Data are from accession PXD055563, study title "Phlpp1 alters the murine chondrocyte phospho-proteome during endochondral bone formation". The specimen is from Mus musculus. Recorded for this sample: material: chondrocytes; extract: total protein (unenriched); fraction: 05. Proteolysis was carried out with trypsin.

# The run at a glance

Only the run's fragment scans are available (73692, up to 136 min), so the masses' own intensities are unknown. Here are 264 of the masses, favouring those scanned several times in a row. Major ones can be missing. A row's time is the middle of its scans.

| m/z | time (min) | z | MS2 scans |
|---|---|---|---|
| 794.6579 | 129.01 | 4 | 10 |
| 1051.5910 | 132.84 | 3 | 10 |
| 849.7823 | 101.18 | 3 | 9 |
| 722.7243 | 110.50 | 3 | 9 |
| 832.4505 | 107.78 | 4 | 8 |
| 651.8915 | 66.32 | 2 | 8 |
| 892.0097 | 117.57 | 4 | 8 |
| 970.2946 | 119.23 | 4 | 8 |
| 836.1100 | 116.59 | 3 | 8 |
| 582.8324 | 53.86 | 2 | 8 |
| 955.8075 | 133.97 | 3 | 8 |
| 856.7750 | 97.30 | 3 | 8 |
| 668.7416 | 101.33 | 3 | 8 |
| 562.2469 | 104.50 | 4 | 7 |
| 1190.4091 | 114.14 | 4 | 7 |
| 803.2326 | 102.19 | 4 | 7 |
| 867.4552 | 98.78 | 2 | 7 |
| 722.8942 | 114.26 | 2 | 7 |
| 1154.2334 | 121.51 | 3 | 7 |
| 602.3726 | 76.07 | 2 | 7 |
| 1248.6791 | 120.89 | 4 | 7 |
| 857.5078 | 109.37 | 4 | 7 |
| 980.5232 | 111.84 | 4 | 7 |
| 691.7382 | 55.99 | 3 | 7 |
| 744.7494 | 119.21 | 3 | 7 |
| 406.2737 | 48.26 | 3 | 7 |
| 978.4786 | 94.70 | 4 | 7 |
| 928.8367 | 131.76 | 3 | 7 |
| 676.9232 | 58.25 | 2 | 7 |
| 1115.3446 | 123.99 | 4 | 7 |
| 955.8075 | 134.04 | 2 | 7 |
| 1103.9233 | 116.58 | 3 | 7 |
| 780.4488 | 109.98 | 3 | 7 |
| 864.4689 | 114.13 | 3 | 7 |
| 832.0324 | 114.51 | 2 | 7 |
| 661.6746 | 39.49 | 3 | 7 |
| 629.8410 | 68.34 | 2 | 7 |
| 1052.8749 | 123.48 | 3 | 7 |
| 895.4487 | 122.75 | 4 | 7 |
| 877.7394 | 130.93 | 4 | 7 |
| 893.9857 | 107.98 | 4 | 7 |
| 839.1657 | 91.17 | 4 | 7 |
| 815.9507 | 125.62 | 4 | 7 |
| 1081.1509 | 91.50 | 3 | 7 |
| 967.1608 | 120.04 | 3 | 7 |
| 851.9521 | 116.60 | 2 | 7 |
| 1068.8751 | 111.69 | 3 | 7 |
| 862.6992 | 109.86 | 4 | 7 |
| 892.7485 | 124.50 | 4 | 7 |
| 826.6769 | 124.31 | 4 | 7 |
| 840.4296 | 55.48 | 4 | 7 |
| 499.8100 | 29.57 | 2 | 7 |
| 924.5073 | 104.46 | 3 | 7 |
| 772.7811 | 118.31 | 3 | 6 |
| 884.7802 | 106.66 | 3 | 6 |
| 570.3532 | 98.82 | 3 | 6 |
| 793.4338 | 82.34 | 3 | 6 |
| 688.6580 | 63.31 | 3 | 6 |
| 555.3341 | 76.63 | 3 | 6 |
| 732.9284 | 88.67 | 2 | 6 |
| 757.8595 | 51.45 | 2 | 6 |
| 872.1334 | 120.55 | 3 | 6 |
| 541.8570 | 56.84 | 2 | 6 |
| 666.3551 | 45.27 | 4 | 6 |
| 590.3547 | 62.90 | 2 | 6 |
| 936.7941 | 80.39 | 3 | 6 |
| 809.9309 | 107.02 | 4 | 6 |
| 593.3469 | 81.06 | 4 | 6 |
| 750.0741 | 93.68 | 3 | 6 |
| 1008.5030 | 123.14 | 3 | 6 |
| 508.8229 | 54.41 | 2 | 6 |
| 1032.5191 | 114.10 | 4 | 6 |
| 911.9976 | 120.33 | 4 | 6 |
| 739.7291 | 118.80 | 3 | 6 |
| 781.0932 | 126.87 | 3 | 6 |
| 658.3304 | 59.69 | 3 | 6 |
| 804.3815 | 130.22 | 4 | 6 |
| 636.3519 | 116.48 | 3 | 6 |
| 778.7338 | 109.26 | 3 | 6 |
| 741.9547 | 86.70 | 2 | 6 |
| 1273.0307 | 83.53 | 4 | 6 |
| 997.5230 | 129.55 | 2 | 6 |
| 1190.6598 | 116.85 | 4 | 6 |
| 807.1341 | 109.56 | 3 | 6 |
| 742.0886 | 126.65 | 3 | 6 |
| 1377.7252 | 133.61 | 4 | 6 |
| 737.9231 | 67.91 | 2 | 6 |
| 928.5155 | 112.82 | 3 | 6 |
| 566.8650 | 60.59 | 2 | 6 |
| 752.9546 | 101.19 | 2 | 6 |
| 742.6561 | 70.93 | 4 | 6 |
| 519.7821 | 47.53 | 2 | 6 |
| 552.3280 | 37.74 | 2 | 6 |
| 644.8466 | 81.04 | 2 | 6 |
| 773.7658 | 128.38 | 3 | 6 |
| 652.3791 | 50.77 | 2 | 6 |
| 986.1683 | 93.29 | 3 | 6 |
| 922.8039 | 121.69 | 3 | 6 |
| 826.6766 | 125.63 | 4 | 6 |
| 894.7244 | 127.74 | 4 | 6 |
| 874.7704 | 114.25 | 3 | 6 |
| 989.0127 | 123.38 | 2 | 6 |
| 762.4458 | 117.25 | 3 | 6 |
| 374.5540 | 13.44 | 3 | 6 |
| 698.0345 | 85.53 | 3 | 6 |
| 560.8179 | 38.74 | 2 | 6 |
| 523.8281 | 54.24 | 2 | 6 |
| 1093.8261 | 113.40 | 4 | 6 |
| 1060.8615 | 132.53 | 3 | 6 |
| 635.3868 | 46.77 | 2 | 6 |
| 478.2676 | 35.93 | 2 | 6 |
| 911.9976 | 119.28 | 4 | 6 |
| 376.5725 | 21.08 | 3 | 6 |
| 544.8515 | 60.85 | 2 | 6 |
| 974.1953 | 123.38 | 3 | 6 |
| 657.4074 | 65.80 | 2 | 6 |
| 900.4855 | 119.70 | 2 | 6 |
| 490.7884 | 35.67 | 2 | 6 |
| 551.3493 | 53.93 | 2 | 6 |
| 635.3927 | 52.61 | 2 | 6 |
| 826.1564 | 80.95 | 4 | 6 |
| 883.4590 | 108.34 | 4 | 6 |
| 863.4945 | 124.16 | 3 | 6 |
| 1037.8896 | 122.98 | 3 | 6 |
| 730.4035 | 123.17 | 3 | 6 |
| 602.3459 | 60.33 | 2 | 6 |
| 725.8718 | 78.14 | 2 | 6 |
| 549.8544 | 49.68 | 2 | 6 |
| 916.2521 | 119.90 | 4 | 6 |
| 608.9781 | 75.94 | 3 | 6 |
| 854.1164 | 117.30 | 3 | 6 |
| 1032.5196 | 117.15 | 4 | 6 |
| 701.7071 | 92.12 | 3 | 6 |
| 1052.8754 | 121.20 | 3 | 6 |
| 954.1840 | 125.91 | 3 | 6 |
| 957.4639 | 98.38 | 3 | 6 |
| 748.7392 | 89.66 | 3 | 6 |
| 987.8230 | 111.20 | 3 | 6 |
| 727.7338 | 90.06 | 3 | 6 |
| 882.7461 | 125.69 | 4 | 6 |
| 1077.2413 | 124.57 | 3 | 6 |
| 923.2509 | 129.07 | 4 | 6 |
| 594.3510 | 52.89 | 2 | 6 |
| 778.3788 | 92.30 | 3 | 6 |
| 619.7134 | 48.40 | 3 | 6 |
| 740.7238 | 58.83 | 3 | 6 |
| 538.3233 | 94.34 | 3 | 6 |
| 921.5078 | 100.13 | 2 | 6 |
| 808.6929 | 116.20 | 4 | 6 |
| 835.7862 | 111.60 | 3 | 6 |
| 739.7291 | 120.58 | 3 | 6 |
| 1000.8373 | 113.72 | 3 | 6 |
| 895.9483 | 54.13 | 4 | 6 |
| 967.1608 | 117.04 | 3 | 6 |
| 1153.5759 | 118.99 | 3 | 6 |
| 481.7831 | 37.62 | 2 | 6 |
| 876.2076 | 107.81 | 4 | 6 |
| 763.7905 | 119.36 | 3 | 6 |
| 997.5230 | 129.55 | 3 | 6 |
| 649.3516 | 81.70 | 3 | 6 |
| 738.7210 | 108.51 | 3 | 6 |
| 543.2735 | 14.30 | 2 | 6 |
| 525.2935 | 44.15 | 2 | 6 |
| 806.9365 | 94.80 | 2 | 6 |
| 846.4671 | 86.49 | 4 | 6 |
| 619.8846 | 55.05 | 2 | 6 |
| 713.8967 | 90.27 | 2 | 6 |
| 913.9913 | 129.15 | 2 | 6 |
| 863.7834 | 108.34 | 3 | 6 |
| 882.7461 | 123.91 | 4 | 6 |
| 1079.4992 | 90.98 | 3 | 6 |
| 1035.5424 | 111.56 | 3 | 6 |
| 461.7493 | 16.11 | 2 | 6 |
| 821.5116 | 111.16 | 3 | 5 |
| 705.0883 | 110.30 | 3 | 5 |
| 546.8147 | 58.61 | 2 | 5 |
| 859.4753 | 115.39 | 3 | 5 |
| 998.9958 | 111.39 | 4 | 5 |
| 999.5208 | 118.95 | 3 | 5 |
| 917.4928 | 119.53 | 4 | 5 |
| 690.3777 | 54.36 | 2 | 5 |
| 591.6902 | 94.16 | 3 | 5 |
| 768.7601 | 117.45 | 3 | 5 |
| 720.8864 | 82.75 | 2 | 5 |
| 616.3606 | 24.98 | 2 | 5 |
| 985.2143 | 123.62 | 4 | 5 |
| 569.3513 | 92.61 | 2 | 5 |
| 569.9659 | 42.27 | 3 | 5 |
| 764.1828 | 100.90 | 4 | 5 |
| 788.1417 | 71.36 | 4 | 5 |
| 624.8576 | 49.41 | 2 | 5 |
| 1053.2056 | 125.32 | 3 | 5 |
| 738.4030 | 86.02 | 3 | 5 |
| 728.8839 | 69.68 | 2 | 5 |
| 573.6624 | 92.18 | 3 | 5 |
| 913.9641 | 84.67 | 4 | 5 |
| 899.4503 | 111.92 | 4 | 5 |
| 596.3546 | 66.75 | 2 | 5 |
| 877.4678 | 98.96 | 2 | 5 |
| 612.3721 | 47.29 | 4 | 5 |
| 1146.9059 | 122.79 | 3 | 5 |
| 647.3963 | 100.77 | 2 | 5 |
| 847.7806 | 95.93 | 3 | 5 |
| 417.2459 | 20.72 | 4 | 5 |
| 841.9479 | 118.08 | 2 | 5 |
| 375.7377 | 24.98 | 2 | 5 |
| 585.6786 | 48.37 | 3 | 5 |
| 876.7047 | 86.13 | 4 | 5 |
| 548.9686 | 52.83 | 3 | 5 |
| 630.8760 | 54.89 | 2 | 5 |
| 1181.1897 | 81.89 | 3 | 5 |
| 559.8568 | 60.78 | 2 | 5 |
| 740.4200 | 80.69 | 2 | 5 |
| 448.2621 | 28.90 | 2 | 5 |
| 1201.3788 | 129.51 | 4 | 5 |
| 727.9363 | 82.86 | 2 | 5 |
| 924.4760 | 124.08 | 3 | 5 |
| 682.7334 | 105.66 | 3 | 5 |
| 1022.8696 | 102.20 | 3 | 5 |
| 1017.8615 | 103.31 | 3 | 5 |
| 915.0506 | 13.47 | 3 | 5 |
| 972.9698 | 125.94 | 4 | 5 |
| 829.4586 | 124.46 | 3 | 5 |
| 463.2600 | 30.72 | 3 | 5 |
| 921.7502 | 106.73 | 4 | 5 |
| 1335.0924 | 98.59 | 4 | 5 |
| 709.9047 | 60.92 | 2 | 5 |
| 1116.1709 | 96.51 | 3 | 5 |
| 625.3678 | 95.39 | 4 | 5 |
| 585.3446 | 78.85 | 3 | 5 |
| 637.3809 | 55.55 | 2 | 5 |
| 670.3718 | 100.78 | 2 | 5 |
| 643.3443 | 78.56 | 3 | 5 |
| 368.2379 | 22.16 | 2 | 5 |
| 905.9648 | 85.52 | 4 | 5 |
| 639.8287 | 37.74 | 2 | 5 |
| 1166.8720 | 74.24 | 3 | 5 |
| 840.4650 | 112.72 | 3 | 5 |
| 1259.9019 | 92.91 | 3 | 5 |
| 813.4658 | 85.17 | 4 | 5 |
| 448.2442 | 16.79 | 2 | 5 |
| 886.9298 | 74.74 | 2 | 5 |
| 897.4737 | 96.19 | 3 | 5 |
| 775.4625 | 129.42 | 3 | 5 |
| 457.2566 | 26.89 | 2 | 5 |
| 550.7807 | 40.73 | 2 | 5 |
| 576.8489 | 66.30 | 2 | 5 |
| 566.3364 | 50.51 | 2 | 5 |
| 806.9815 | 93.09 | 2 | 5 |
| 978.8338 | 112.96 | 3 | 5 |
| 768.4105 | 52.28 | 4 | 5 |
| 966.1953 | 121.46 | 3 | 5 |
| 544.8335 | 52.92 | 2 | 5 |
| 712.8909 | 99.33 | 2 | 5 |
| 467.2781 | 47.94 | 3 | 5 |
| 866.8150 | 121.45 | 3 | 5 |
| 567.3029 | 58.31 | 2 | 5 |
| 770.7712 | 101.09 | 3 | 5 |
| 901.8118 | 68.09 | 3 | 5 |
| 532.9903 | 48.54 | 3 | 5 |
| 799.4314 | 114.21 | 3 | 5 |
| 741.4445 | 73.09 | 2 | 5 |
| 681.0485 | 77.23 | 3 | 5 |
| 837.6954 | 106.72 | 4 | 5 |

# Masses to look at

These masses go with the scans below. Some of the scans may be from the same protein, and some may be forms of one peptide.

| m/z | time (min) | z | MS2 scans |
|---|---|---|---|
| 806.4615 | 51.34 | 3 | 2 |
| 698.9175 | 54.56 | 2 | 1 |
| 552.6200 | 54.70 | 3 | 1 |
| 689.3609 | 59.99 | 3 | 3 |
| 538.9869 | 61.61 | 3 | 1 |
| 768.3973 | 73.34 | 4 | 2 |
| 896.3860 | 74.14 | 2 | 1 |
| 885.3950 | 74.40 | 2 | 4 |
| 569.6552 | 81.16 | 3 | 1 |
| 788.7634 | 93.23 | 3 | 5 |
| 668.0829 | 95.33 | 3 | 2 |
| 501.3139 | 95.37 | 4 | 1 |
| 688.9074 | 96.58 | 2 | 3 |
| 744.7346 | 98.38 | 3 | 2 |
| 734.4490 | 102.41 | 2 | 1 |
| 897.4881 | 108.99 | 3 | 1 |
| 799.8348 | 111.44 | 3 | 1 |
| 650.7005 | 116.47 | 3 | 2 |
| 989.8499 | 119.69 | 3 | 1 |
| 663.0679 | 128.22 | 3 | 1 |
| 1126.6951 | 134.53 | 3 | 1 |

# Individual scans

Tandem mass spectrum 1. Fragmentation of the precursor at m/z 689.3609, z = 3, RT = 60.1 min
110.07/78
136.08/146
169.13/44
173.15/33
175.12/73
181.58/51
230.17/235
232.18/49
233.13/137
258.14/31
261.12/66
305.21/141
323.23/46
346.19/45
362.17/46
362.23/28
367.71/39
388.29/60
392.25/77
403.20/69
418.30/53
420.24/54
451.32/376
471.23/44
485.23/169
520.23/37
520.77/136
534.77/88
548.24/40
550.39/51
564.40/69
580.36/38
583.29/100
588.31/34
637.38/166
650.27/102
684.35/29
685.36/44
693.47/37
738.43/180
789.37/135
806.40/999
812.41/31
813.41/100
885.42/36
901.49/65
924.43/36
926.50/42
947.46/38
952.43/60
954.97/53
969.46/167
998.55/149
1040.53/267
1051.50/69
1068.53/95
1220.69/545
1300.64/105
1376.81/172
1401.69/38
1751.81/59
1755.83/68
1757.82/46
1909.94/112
Marked peaks:
mz,ion
806.40,b4
451.32,y1
1040.53,a6
738.43,y4
485.23,b5^2
969.46,b5
637.38,y3
998.55,y6
136.08,immonium Y
305.21,intact tag
233.13,internal PY-28
789.37,b4-17
583.29,b7^2
1068.53,b6
534.77,b6^2
392.25,a1
1051.50,b6-17
261.12,internal PY
901.49,y5
952.43,b5-17
420.24,b1
362.17,internal PYT
346.19,b3^2
548.24,internal PYTGE
580.36,y2
Proposed peptide: (tmtpro)-DRDDYVPYTGEK(tmtpro), almost certain
From: Tropomodulin-3 (Tmod3, Q9JHJ0)

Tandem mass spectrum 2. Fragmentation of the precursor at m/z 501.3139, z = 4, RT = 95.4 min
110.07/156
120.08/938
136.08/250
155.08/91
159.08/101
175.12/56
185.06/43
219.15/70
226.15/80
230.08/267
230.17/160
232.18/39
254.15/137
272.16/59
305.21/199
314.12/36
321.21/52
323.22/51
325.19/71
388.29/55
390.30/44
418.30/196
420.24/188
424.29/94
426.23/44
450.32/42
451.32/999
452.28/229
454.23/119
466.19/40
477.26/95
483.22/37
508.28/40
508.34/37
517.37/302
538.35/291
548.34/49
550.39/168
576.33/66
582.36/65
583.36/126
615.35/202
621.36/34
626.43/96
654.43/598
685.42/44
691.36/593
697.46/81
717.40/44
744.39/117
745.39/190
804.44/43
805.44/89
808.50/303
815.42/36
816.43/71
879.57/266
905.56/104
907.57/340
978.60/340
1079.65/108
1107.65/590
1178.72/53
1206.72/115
Marked peaks:
mz,ion
451.32,y1
120.08,immonium F
654.43,b3
1107.65,b8
907.57,b6
978.60,b7
808.50,b5
517.37,b2
879.57,a6
305.21,intact tag
418.30,b1
550.39,y2
110.07,immonium H
254.15,internal PGV
454.23,internal PGVAE
1206.72,b9
1079.65,a8
626.43,a3
155.08,internal PG
697.46,y3
325.19,internal PGVA
1178.72,a9
548.34,y7^2
390.30,a1
Proposed peptide: (tmtpro)-LVHPGVAEVVFVK(tmtpro), almost certain
From: Polymerase delta-interacting protein 3 (Poldip3, Q8BG81)

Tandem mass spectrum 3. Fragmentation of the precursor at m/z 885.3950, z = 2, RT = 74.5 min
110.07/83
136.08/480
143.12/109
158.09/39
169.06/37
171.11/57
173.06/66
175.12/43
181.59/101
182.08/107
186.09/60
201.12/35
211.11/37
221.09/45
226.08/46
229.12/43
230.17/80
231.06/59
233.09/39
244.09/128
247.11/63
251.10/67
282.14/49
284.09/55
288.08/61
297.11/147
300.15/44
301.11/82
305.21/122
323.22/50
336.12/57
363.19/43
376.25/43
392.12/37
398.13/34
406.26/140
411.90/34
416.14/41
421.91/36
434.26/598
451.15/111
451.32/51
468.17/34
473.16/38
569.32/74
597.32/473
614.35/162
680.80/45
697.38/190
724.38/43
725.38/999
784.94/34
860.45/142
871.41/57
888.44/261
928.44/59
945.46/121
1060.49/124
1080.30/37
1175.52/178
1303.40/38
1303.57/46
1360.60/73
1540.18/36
Marked peaks:
mz,ion
725.38,b3
434.26,b1
136.08,immonium Y
597.32,b2
888.44,b4
697.38,a3
1175.52,b7
297.11,y2
860.45,a4
406.26,a1
244.09,internal DQ
1060.49,b6
305.21,intact tag
945.46,b5
451.15,internal YGDD
143.12,internal GI-28
182.08,y1
301.11,internal DQG
569.32,a2
1360.60,b9
173.06,internal GD
288.08,internal GDD
186.09,internal QG
231.06,internal DD
928.44,b5-17
336.12,internal YGD
171.11,internal GI
871.41,b4-17
1303.57,b8
221.09,internal YG
229.12,internal ID
416.14,internal GDDQ
158.09,internal QG-28
201.12,internal ID-28
Proposed peptide: (tmtpro)-EYQYGDDQGIDY, almost certain
From: Calponin-3 (Cnn3, Q9DAW9)

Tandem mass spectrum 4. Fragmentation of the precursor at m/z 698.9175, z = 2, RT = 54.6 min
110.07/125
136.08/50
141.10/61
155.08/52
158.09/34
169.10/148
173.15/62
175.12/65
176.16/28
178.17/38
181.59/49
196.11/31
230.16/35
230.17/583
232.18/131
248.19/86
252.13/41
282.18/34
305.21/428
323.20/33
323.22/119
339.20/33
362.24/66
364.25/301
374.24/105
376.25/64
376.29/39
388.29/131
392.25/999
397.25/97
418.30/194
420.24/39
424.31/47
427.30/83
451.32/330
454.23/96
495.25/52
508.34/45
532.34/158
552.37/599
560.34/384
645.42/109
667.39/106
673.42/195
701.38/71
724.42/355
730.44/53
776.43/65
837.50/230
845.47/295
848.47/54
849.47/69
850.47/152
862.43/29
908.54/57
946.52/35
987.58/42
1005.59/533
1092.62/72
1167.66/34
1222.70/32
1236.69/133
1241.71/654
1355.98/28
Marked peaks:
mz,ion
392.25,b1
552.37,y2
1005.59,y7
305.21,intact tag
560.34,b3
724.42,y4
451.32,y1
364.25,a1
845.47,b6
837.50,y5
673.42,b4
532.34,a3
169.10,internal PA
645.42,a4
667.39,y3
454.23,internal PALGD
141.10,internal PA-28
908.54,y6
730.44,b5
987.58,y7-18
946.52,b7
282.18,internal PAL
339.20,internal PALG
Proposed peptide: (tmtpro)-SPALGDTK(tmtpro), almost certain
From: DNA mismatch repair protein Msh6 (Msh6, P54276)

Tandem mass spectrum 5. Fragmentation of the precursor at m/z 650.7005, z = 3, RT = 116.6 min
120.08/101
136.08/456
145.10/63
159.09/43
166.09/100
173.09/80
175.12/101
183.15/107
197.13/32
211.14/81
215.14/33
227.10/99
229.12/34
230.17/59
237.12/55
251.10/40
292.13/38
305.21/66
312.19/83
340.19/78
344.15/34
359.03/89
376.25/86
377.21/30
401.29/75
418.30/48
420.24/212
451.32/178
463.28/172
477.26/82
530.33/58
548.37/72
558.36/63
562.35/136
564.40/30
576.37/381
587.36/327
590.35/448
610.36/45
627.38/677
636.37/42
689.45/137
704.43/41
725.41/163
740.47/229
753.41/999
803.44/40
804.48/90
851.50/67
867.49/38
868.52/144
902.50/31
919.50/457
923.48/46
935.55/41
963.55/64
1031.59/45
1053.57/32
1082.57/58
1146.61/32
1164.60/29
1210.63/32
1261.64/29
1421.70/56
Marked peaks:
mz,ion
627.38,y5
919.50,b6
136.08,immonium Y
576.37,b3
740.47,y6
463.28,b2
868.52,y7
689.45,b4
183.15,internal LP-28
175.12,y1
227.10,internal PE
804.48,b5
376.25,b1
211.14,internal LP
340.19,internal LPE
401.29,y3
548.37,a3
851.50,y7-17
305.21,intact tag
558.36,b3-18
1082.57,b7
530.33,y4
1031.59,y8
610.36,y5-17
292.13,internal YQ
344.15,internal LDD
229.12,internal LD
1210.63,b8
1146.61,y9
1261.64,y10
Proposed peptide: (tmtpro)-ASLLDDYQLPEILR, almost certain
From: ATP-dependent DNA/RNA helicase DHX36 (Dhx36, Q8VHK9)

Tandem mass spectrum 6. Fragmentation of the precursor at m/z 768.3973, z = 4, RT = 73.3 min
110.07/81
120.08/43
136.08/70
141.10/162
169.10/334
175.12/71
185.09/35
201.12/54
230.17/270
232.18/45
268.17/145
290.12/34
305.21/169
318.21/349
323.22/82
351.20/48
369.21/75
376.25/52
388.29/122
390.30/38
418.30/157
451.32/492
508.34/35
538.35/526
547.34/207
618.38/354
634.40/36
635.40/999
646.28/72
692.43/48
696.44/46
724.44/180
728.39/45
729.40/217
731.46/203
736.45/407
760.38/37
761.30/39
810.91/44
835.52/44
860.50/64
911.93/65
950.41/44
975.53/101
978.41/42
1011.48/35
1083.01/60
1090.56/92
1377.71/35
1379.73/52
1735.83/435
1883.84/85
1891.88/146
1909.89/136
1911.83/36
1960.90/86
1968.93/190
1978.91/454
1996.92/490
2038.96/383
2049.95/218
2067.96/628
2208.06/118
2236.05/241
Marked peaks:
mz,ion
635.40,y3
2067.96,b17
538.35,y2
451.32,y1
1996.92,b16
1978.91,b16-18
1735.83,b13
736.45,y4
618.38,b3
318.21,y3^2
169.10,internal AP
2236.05,b19
2049.95,b17-18
547.34,b2
731.46,b4
1968.93,a16
305.21,intact tag
141.10,internal AP-28
418.30,b1
1891.88,b15-18
268.17,internal PAV
1909.89,b15
2208.06,a19
975.53,b6
1090.56,b7
369.21,internal PAVT
911.93,b14^2
860.50,b5
1083.01,b18^2
201.12,internal VT
810.91,b12^2
835.52,y5
390.30,a1
760.38,b11^2
185.09,internal PS
Proposed peptide: (tmtpro)-LEAIEDDSGRETDSSSAPAVTPSK(tmtpro), almost certain
From: Ubiquitin carboxyl-terminal hydrolase 14 (Usp14, Q9JMA1)

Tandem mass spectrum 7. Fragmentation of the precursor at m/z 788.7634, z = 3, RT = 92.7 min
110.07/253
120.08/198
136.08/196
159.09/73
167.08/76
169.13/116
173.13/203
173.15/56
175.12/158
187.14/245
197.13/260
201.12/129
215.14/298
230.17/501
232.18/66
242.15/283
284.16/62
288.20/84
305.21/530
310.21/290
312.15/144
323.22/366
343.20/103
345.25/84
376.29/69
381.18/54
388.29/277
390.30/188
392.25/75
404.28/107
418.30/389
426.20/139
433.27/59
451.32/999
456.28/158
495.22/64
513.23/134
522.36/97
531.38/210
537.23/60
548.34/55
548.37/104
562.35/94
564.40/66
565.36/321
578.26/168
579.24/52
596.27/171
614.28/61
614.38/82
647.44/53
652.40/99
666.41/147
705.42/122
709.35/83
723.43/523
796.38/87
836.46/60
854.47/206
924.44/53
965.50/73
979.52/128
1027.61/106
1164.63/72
Marked peaks:
mz,ion
451.32,y1
305.21,intact tag
723.43,y4
565.36,y2
215.14,b2
310.21,b3-18
197.13,b2-18
187.14,a2
854.47,y5
456.28,b4
666.41,y3
312.15,internal PVD
426.20,internal PVDN
513.23,internal PVDNS
705.42,y4-18
343.20,internal TLQ
652.40,b6
965.50,y6-17
1164.63,b11-18
614.28,internal PVDNST
836.46,y5-18
548.34,y2-17
Proposed peptide: LTLQPVDNSTISLQMGTNK(tmtpro), highly likely
From: Calponin-3 (Cnn3, Q9DAW9)

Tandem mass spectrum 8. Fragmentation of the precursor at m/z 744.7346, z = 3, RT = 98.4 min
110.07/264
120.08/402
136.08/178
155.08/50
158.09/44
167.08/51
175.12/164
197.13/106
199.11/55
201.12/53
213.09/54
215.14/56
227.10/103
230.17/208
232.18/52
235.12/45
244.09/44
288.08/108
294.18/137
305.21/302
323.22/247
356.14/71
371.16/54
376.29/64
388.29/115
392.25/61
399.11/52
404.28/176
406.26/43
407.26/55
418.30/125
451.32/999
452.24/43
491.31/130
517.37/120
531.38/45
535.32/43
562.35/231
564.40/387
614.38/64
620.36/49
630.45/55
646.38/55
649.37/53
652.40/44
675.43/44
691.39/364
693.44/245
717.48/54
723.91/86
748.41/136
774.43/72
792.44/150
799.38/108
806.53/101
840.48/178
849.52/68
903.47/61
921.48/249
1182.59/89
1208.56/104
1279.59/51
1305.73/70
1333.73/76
Marked peaks:
mz,ion
451.32,y1
120.08,immonium F
564.40,y2
691.39,b4
305.21,intact tag
921.48,b6
693.44,y3
562.35,b3
792.44,b5
491.31,b2
288.08,internal N(deam)GD
1208.56,b9
806.53,y4
774.43,b5-18
392.25,b1
903.47,b6-18
1279.59,b10
675.43,y3-18
244.09,internal GDA
Proposed peptide: (tmtpro)-SVAETEN(deam)GDAFLELK(tmtpro), highly likely
From: Eukaryotic translation initiation factor 4E transporter (Eif4enif1, Q9EST3)

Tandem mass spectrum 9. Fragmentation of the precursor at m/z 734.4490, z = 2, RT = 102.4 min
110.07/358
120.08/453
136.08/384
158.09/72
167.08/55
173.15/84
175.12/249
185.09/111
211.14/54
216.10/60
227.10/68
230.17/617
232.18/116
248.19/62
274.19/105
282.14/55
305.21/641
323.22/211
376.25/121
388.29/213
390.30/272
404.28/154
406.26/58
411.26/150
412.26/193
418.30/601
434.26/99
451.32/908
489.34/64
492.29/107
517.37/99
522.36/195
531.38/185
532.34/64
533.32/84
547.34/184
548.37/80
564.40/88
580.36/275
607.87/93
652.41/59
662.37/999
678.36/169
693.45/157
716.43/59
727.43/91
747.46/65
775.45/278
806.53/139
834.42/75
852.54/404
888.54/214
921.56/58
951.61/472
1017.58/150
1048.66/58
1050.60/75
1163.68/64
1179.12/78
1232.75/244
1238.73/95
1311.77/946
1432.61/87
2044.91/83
Marked peaks:
mz,ion
662.37,b3
451.32,y1
305.21,intact tag
418.30,b1
775.45,b4
580.36,y2
390.30,a1
888.54,b5
547.34,b2
693.45,y3
1017.58,b6
806.53,y4
1050.60,y6
747.46,a4
921.56,y5
Proposed peptide: (tmtpro)-LEDIIEK(tmtpro), highly likely or (tmtpro)-LEDLLEK(tmtpro), less likely or (tmtpro)-IEDLIEK(tmtpro), less likely
Mass alone cannot separate the I and L versions.
From: ATP-dependent DNA/RNA helicase DHX36 (Dhx36, Q8VHK9) (or a close relative)

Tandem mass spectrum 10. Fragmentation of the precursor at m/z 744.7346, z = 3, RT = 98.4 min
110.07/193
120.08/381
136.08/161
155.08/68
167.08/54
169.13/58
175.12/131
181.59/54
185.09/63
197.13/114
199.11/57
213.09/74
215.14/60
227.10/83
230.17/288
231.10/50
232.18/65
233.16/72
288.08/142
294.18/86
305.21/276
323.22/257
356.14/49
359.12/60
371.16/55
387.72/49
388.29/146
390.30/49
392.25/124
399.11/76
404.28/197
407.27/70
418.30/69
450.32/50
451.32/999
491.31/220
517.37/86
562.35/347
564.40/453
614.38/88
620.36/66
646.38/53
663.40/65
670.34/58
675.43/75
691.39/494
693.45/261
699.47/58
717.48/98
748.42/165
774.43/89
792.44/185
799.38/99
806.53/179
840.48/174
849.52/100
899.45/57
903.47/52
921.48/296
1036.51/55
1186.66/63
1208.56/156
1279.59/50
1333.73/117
The same precursor as scan 8 and at about the same time. Shared peaks include that scan's b5, b6, b9, b10, y1, y2, y3 and y4.
Marked peaks:
mz,ion
451.32,y1
691.39,b4
564.40,y2
120.08,immonium F
562.35,b3
921.48,b6
305.21,intact tag
693.45,y3
491.31,b2
792.44,b5
806.53,y4
1208.56,b9
288.08,internal N(deam)GD
392.25,b1
774.43,b5-18
675.43,y3-18
213.09,internal ET-18
663.40,a4
359.12,internal N(deam)GDA
1036.51,b7
903.47,b6-18
1279.59,b10
231.10,internal ET
Proposed peptide: (tmtpro)-SVAETEN(deam)GDAFLELK(tmtpro), almost certain
From: Eukaryotic translation initiation factor 4E transporter (Eif4enif1, Q9EST3)

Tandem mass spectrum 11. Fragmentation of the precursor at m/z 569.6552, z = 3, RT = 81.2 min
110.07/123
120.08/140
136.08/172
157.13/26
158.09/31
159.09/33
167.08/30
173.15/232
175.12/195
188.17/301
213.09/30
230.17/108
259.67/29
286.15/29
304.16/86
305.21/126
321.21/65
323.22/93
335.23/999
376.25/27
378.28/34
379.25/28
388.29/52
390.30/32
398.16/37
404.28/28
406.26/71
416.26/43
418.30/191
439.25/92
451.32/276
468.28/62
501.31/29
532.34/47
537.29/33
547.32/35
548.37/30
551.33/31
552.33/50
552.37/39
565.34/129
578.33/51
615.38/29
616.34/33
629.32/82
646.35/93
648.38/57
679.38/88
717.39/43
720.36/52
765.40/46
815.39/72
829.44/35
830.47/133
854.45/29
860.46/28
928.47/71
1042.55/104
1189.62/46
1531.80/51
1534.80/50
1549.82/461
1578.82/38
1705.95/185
Marked peaks:
mz,ion
175.12,y1
120.08,immonium F
830.47,y7
305.21,intact tag
1042.55,y9
646.35,b9^2
439.25,b5^2
928.47,y8-17
648.38,b3-17
1189.62,y10
717.39,y6
416.26,y3
616.34,y5
158.09,y1-17
259.67,b2^2
501.31,b2-17
286.15,y2-17
860.46,b5-17
Proposed peptide: (tmtpro)-GRFPDLTAELQR, almost certain
From: DNA mismatch repair protein Msh6 (Msh6, P54276)
Looks chimeric with: (tmtpro)-IM(ox)NVIGEPIDER [z=3] - y2 304.16, b2 565.34, y5 629.32, b3 679.38, y7 815.39, b11 1531.80

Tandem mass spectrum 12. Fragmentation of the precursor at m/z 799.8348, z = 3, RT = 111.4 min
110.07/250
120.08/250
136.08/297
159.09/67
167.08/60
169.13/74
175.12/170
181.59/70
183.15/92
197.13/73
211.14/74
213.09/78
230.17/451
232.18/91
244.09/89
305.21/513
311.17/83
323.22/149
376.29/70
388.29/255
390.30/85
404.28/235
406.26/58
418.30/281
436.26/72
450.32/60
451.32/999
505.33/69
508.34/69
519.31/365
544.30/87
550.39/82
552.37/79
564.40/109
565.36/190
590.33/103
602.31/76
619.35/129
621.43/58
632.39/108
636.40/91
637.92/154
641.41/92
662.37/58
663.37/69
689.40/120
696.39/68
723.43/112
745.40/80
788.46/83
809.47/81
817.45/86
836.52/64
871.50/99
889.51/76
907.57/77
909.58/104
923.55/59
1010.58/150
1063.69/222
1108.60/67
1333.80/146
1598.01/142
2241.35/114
Marked peaks:
mz,ion
451.32,y1
305.21,intact tag
519.31,b2
404.28,b1
565.36,y2
637.92,b6^2
1010.58,y7
1333.80,y10
723.43,y4
632.39,b3
636.40,y3
376.29,a1
836.52,y5
923.55,y6
Proposed peptide: (tmtpro)-VDLK(tmtpro)PLLSSLSANK(tmtpro), almost certain
From: Eukaryotic translation initiation factor 4E transporter (Eif4enif1, Q9EST3)

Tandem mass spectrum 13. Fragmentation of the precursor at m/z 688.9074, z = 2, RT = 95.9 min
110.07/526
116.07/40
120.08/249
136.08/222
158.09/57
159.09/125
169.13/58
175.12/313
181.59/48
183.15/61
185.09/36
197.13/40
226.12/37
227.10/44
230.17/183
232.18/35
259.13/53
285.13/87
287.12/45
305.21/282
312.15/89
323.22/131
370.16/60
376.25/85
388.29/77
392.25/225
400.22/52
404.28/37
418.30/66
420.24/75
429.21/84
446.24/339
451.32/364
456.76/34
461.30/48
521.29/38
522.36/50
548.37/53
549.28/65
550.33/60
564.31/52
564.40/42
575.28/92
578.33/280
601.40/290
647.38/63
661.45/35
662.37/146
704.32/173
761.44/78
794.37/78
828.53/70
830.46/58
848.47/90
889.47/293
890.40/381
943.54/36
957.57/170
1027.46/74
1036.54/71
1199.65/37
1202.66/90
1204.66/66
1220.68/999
Marked peaks:
mz,ion
175.12,y1
305.21,intact tag
392.25,a1
957.57,y8
662.37,b3
848.47,b5
761.44,b4
420.24,b1
828.53,y7
549.28,b2
830.46,b5-18
158.09,y1-17
521.29,a2
943.54,b6-18
Proposed peptide: (tmtpro)-DELVSILQR, almost certain
From: Origin recognition complex subunit 3 (Orc3, Q9JK30)
Looks chimeric with: (tmtpro)-SWPVDFHWEEPSSR [z=3] - y4 446.24, y5 575.28, b2 578.33, y6 704.32, b5 889.47, y7 890.40, y8 1027.46, b6 1036.54

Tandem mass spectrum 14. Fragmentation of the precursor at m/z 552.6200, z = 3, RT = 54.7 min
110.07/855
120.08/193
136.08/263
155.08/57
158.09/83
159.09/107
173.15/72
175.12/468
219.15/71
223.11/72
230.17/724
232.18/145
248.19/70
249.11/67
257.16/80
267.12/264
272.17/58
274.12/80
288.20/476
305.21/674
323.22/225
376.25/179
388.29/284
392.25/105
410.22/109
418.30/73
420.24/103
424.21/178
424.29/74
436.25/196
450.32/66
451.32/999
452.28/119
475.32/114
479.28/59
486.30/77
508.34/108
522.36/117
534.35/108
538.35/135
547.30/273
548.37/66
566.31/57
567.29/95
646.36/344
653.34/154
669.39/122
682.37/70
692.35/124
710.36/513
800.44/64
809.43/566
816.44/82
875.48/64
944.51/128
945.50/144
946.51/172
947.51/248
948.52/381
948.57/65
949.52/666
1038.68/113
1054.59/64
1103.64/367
Marked peaks:
mz,ion
110.07,immonium H
305.21,intact tag
809.43,y6
710.36,b5
175.12,y1
646.36,y5
547.30,y4
136.08,immonium Y
424.21,b6^2
653.34,b4
692.35,b5-18
159.09,immonium W
392.25,b1
158.09,y1-17
257.16,y2-17
682.37,a5
479.28,b2
566.31,b3
Proposed peptide: (tmtpro)-SSSSGHYVSWVR, almost certain
From: Ubiquitin carboxyl-terminal hydrolase 14 (Usp14, Q9JMA1)

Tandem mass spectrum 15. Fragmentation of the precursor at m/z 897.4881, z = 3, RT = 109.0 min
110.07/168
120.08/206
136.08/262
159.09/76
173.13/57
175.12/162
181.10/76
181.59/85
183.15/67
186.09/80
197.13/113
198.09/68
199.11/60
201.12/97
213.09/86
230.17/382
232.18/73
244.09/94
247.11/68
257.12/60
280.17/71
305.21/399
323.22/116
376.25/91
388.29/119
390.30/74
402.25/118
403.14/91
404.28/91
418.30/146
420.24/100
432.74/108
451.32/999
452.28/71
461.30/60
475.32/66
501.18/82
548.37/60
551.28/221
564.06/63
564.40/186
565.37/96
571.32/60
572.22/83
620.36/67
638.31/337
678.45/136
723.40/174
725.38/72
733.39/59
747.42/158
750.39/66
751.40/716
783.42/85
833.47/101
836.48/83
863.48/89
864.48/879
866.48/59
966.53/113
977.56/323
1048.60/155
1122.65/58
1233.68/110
Marked peaks:
mz,ion
451.32,y1
864.48,b5
751.40,b4
305.21,intact tag
638.31,b3
977.56,b6
136.08,immonium Y
551.28,b2
564.40,y2
723.40,a4
1048.60,b7
678.45,y3
966.53,y5
1233.68,b9
201.12,internal SL
403.14,internal C(cam)QN
836.48,a5
186.09,internal GQ
257.12,internal AGQ
733.39,b4-18
173.13,internal SL-28
Proposed peptide: (tmtpro)-MDSLLIAGQINTYC(cam)QNIK(tmtpro), almost certain
From: Eukaryotic translation initiation factor 3 subunit H (Eif3h, Q91WK2)

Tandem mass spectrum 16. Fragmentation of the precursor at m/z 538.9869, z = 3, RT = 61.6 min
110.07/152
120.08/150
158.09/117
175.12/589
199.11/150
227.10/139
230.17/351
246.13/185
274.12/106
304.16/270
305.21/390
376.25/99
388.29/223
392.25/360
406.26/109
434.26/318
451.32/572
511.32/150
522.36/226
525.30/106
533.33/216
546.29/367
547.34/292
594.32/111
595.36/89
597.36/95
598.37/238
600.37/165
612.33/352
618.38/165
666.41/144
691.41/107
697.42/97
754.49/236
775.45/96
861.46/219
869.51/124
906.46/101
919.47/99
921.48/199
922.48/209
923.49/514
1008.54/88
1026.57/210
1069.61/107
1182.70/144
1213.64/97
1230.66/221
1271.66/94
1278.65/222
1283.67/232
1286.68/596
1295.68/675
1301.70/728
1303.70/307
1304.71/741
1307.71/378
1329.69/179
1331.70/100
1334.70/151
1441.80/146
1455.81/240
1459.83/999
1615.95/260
Marked peaks: -
Proposed peptide: no peptide assigned

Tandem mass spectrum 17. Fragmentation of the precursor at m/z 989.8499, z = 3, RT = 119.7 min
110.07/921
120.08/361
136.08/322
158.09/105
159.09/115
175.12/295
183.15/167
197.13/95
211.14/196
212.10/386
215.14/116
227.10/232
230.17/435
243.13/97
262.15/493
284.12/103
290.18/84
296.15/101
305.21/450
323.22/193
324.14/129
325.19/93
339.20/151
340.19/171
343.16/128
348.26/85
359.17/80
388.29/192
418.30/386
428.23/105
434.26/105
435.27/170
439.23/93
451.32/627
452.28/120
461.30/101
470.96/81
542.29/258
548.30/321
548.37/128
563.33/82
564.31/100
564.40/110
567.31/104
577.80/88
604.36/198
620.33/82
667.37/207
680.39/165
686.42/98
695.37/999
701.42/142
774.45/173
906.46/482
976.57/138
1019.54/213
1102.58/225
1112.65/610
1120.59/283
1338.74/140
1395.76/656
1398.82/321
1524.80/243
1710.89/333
Marked peaks:
mz,ion
695.37,b3
110.07,immonium H
1395.76,y12
1112.65,y9
906.46,b5
305.21,intact tag
212.10,internal PN
120.08,immonium F
1710.89,y14
548.30,b2
175.12,y1
1120.59,b7
1524.80,y13
227.10,internal PE
1102.58,b7-18
1019.54,b6
667.37,a3
211.14,internal PL
774.45,y6
340.19,internal EPL
435.27,y3
183.15,internal PL-28
339.20,y5^2
1338.74,y11
324.14,internal HW
215.14,internal LT
159.09,immonium W
158.09,y1-17
434.26,b1
284.12,internal EGP
296.15,internal HW-28
564.31,y4
243.13,internal LE
197.13,internal LT-18
325.19,internal PNL
620.33,b8-18^2
359.17,internal NFP
Proposed peptide: (tmtpro)-ENFPNLTHWEGPEPLQPLEFLR, almost certain
From: FLYWCH-type zinc finger-containing protein 1 (Flywch1, Q8CI03)

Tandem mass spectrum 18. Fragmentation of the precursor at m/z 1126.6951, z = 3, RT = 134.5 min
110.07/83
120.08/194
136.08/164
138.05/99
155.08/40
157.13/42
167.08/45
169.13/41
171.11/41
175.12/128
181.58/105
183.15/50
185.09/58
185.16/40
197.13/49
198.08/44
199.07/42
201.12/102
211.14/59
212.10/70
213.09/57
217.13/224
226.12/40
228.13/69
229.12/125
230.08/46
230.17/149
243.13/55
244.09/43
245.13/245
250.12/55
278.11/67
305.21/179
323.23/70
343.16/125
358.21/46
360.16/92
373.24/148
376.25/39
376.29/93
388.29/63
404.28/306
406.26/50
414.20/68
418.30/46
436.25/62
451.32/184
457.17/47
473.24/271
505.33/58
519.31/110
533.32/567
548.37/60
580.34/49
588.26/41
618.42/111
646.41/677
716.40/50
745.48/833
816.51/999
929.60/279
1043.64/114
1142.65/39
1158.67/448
Marked peaks:
mz,ion
745.48,b4
646.41,b3
533.32,b2
404.28,b1
451.32,y1
305.21,intact tag
1043.64,b15^2
618.42,a3
376.29,a1
228.13,internal AGV
505.33,a2
226.12,internal PAG
Proposed peptide: (tmtpro)-VELVVAPAGVTLK(tmtpro)EANEILQRSK(tmtpro) at M+1, about even
From: Inosine-5'-monophosphate dehydrogenase 1 (Impdh1, P50096), if the peptide is right

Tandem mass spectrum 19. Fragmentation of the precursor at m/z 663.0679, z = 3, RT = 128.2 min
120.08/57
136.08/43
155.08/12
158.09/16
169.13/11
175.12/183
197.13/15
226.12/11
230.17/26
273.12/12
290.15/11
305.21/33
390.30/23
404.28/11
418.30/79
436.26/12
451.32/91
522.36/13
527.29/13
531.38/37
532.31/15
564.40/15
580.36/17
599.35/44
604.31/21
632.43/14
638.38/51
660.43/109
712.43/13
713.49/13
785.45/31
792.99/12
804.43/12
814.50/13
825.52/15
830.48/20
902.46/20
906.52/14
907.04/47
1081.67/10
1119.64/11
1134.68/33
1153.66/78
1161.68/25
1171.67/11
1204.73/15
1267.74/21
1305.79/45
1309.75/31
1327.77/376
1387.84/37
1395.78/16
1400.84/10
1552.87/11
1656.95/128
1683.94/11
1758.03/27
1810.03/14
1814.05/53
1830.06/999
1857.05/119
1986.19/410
Marked peaks: -
Proposed peptide: unassigned

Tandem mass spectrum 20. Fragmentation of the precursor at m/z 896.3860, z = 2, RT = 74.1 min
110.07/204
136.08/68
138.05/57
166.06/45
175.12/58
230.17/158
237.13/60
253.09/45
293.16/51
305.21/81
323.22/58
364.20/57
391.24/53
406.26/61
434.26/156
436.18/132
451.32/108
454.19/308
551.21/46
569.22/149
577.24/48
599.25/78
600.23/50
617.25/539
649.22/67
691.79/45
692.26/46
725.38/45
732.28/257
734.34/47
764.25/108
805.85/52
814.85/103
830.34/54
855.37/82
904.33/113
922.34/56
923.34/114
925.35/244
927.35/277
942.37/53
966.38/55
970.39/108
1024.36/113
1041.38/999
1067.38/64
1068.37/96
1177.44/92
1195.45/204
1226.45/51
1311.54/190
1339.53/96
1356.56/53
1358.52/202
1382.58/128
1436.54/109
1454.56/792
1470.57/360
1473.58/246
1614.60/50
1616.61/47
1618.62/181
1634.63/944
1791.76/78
Marked peaks:
mz,ion
732.28,y6
1195.45,y10
1358.52,y11
434.26,b1
1382.58,b9
904.33,y8
1177.44,y10-18
305.21,intact tag
1791.76,p
136.08,immonium Y
1067.38,y9
406.26,a1
725.38,b3
Proposed peptide: (tmtpro)-EYQYGDDQGIDY with a sodium ion in place of a proton (+21.982 Da); the site is not settled, about even
From: Calponin-3 (Cnn3, Q9DAW9), if the peptide is right

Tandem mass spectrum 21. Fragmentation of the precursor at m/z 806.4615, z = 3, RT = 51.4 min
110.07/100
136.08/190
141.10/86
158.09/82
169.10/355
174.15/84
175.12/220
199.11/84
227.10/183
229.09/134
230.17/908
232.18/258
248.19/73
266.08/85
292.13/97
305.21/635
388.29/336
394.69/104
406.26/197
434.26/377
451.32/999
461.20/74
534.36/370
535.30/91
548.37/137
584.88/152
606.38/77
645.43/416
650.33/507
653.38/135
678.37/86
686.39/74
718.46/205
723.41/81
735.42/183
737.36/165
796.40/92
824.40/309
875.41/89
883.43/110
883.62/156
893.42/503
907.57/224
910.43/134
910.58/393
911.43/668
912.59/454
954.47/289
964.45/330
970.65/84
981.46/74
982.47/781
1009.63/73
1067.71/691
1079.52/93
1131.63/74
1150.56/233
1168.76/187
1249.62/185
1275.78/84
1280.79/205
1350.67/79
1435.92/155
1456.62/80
Marked peaks:
mz,ion
451.32,y1
982.47,b7
1067.71,y4
911.43,b6
305.21,intact tag
650.33,b3
893.42,b6-18
434.26,b1
534.36,y4^2
169.10,internal AP
964.45,b7-18
824.40,b5
954.47,a7
1150.56,b9
718.46,y8^2
406.26,a1
1168.76,y5
1249.62,b10
737.36,b4
883.62,y2
1435.92,y8
584.88,y5^2
883.43,a6
1079.52,b8
796.40,a5
535.30,b2
141.10,internal AP-28
970.65,y3
199.11,internal TP
1350.67,b11
Proposed peptide: (tmtpro)-ETDSSSAPAVTPSK(tmtpro)K(tmtpro), almost certain
From: Ubiquitin carboxyl-terminal hydrolase 14 (Usp14, Q9JMA1)

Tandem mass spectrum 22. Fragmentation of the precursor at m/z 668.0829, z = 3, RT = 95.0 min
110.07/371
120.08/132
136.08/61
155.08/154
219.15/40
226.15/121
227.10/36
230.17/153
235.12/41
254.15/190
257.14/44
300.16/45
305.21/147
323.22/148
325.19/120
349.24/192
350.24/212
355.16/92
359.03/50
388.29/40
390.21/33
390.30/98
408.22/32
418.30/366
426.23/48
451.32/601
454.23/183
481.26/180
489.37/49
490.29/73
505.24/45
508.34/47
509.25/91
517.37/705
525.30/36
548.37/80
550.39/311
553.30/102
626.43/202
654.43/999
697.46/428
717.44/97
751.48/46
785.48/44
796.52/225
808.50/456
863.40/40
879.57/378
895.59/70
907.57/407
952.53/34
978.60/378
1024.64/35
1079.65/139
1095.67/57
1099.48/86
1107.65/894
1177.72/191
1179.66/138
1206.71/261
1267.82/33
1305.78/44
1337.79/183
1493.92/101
The same neutral mass as scan 2, at another charge and at about the same time. The peaks in common include scan 2's b5, b6, b7, b8, b9, y1, y2 and y3.
Marked peaks:
mz,ion
654.43,b3
1107.65,b8
517.37,b2
451.32,y1
808.50,b5
697.46,y3
907.57,b6
879.57,a6
978.60,b7
110.07,immonium H
418.30,b1
550.39,y2
1206.71,b9
796.52,y4
626.43,a3
1177.72,y8-17
254.15,internal PGV
454.23,internal PGVAE
155.08,internal PG
305.21,intact tag
1079.65,a8
120.08,immonium F
325.19,internal PGVA
553.30,internal PGVAEV
390.30,a1
895.59,y5
1095.67,y7
489.37,a2
751.48,b4
300.16,internal VAE
1305.78,b10
235.12,internal HP
1024.64,y6
Proposed peptide: (tmtpro)-LVHPGVAEVVFVK(tmtpro), almost certain
From: Polymerase delta-interacting protein 3 (Poldip3, Q8BG81)

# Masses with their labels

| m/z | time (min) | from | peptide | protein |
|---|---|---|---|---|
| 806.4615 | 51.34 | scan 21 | (tmtpro)-ETDSSSAPAVTPSK(tmtpro)K(tmtpro) | Usp14 |
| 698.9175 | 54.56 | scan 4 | (tmtpro)-SPALGDTK(tmtpro) | Msh6 |
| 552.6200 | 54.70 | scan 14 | (tmtpro)-SSSSGHYVSWVR | Usp14 |
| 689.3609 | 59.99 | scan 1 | (tmtpro)-DRDDYVPYTGEK(tmtpro) | Tmod3 |
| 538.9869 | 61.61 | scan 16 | unlabelled | - |
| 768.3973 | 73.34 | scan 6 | (tmtpro)-LEAIEDDSGRETDSSSAPAVTPSK(tmtpro) | Usp14 |
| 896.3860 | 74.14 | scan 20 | (tmtpro)-EYQYGDDQGIDY with a sodium ion in place of a proton (+21.982 Da) (unlocalised) (only a guess) | Cnn3, if the peptide is right |
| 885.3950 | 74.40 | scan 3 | (tmtpro)-EYQYGDDQGIDY | Cnn3 |
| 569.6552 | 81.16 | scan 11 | (tmtpro)-GRFPDLTAELQR | Msh6 |
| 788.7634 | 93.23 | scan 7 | LTLQPVDNSTISLQMGTNK(tmtpro) | Cnn3 |
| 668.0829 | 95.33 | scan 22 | (tmtpro)-LVHPGVAEVVFVK(tmtpro) | Poldip3 |
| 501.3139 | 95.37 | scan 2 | (tmtpro)-LVHPGVAEVVFVK(tmtpro) | Poldip3 |
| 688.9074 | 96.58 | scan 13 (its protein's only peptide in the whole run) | (tmtpro)-DELVSILQR | Orc3 (rests on one peptide) |
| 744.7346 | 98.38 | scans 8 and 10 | (tmtpro)-SVAETEN(deam)GDAFLELK(tmtpro) | Eif4enif1 |
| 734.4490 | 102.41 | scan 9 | (tmtpro)-LEDIIEK(tmtpro) | Dhx36 (or a close relative) |
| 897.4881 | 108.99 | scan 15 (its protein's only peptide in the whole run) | (tmtpro)-MDSLLIAGQINTYC(cam)QNIK(tmtpro) | Eif3h (rests on one peptide) |
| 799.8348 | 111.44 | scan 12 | (tmtpro)-VDLK(tmtpro)PLLSSLSANK(tmtpro) | Eif4enif1 |
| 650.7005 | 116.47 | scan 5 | (tmtpro)-ASLLDDYQLPEILR | Dhx36 |
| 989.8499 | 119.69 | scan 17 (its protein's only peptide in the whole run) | (tmtpro)-ENFPNLTHWEGPEPLQPLEFLR | Flywch1 (rests on one peptide) |
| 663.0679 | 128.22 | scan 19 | unlabelled | - |
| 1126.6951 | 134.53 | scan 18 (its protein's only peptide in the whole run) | (tmtpro)-VELVVAPAGVTLK(tmtpro)EANEILQRSK(tmtpro) at M+1 (uncertain) | Impdh1, if the peptide is right (rests on one peptide) |

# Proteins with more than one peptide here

- Scans 3 and 7: 2 peptides of Calponin-3 (Cnn3, Q9DAW9). These scans cover residues 233-251 and 319-330 of its 330 residues. Scan 20 may belong here too.
- Scans 4 and 11: 2 peptides of DNA mismatch repair protein Msh6 (Msh6, P54276). These scans cover residues 14-21 and 897-908 of its 1358 residues.
- Scans 5 and 9: 2 peptides of ATP-dependent DNA/RNA helicase DHX36 (Dhx36, Q8VHK9). These scans cover residues 391-397 and 613-626 of its 1001 residues. 1 of the peptides could also come from a close relative.
- Scans 6, 14 and 21: 3 peptides of Ubiquitin carboxyl-terminal hydrolase 14 (Usp14, Q9JMA1). These scans cover residues 215-239 and 429-440 of its 493 residues.
- Scans 8, 10 and 12: 2 peptides of Eukaryotic translation initiation factor 4E transporter (Eif4enif1, Q9EST3). These scans cover residues 4-18 and 406-419 of its 983 residues.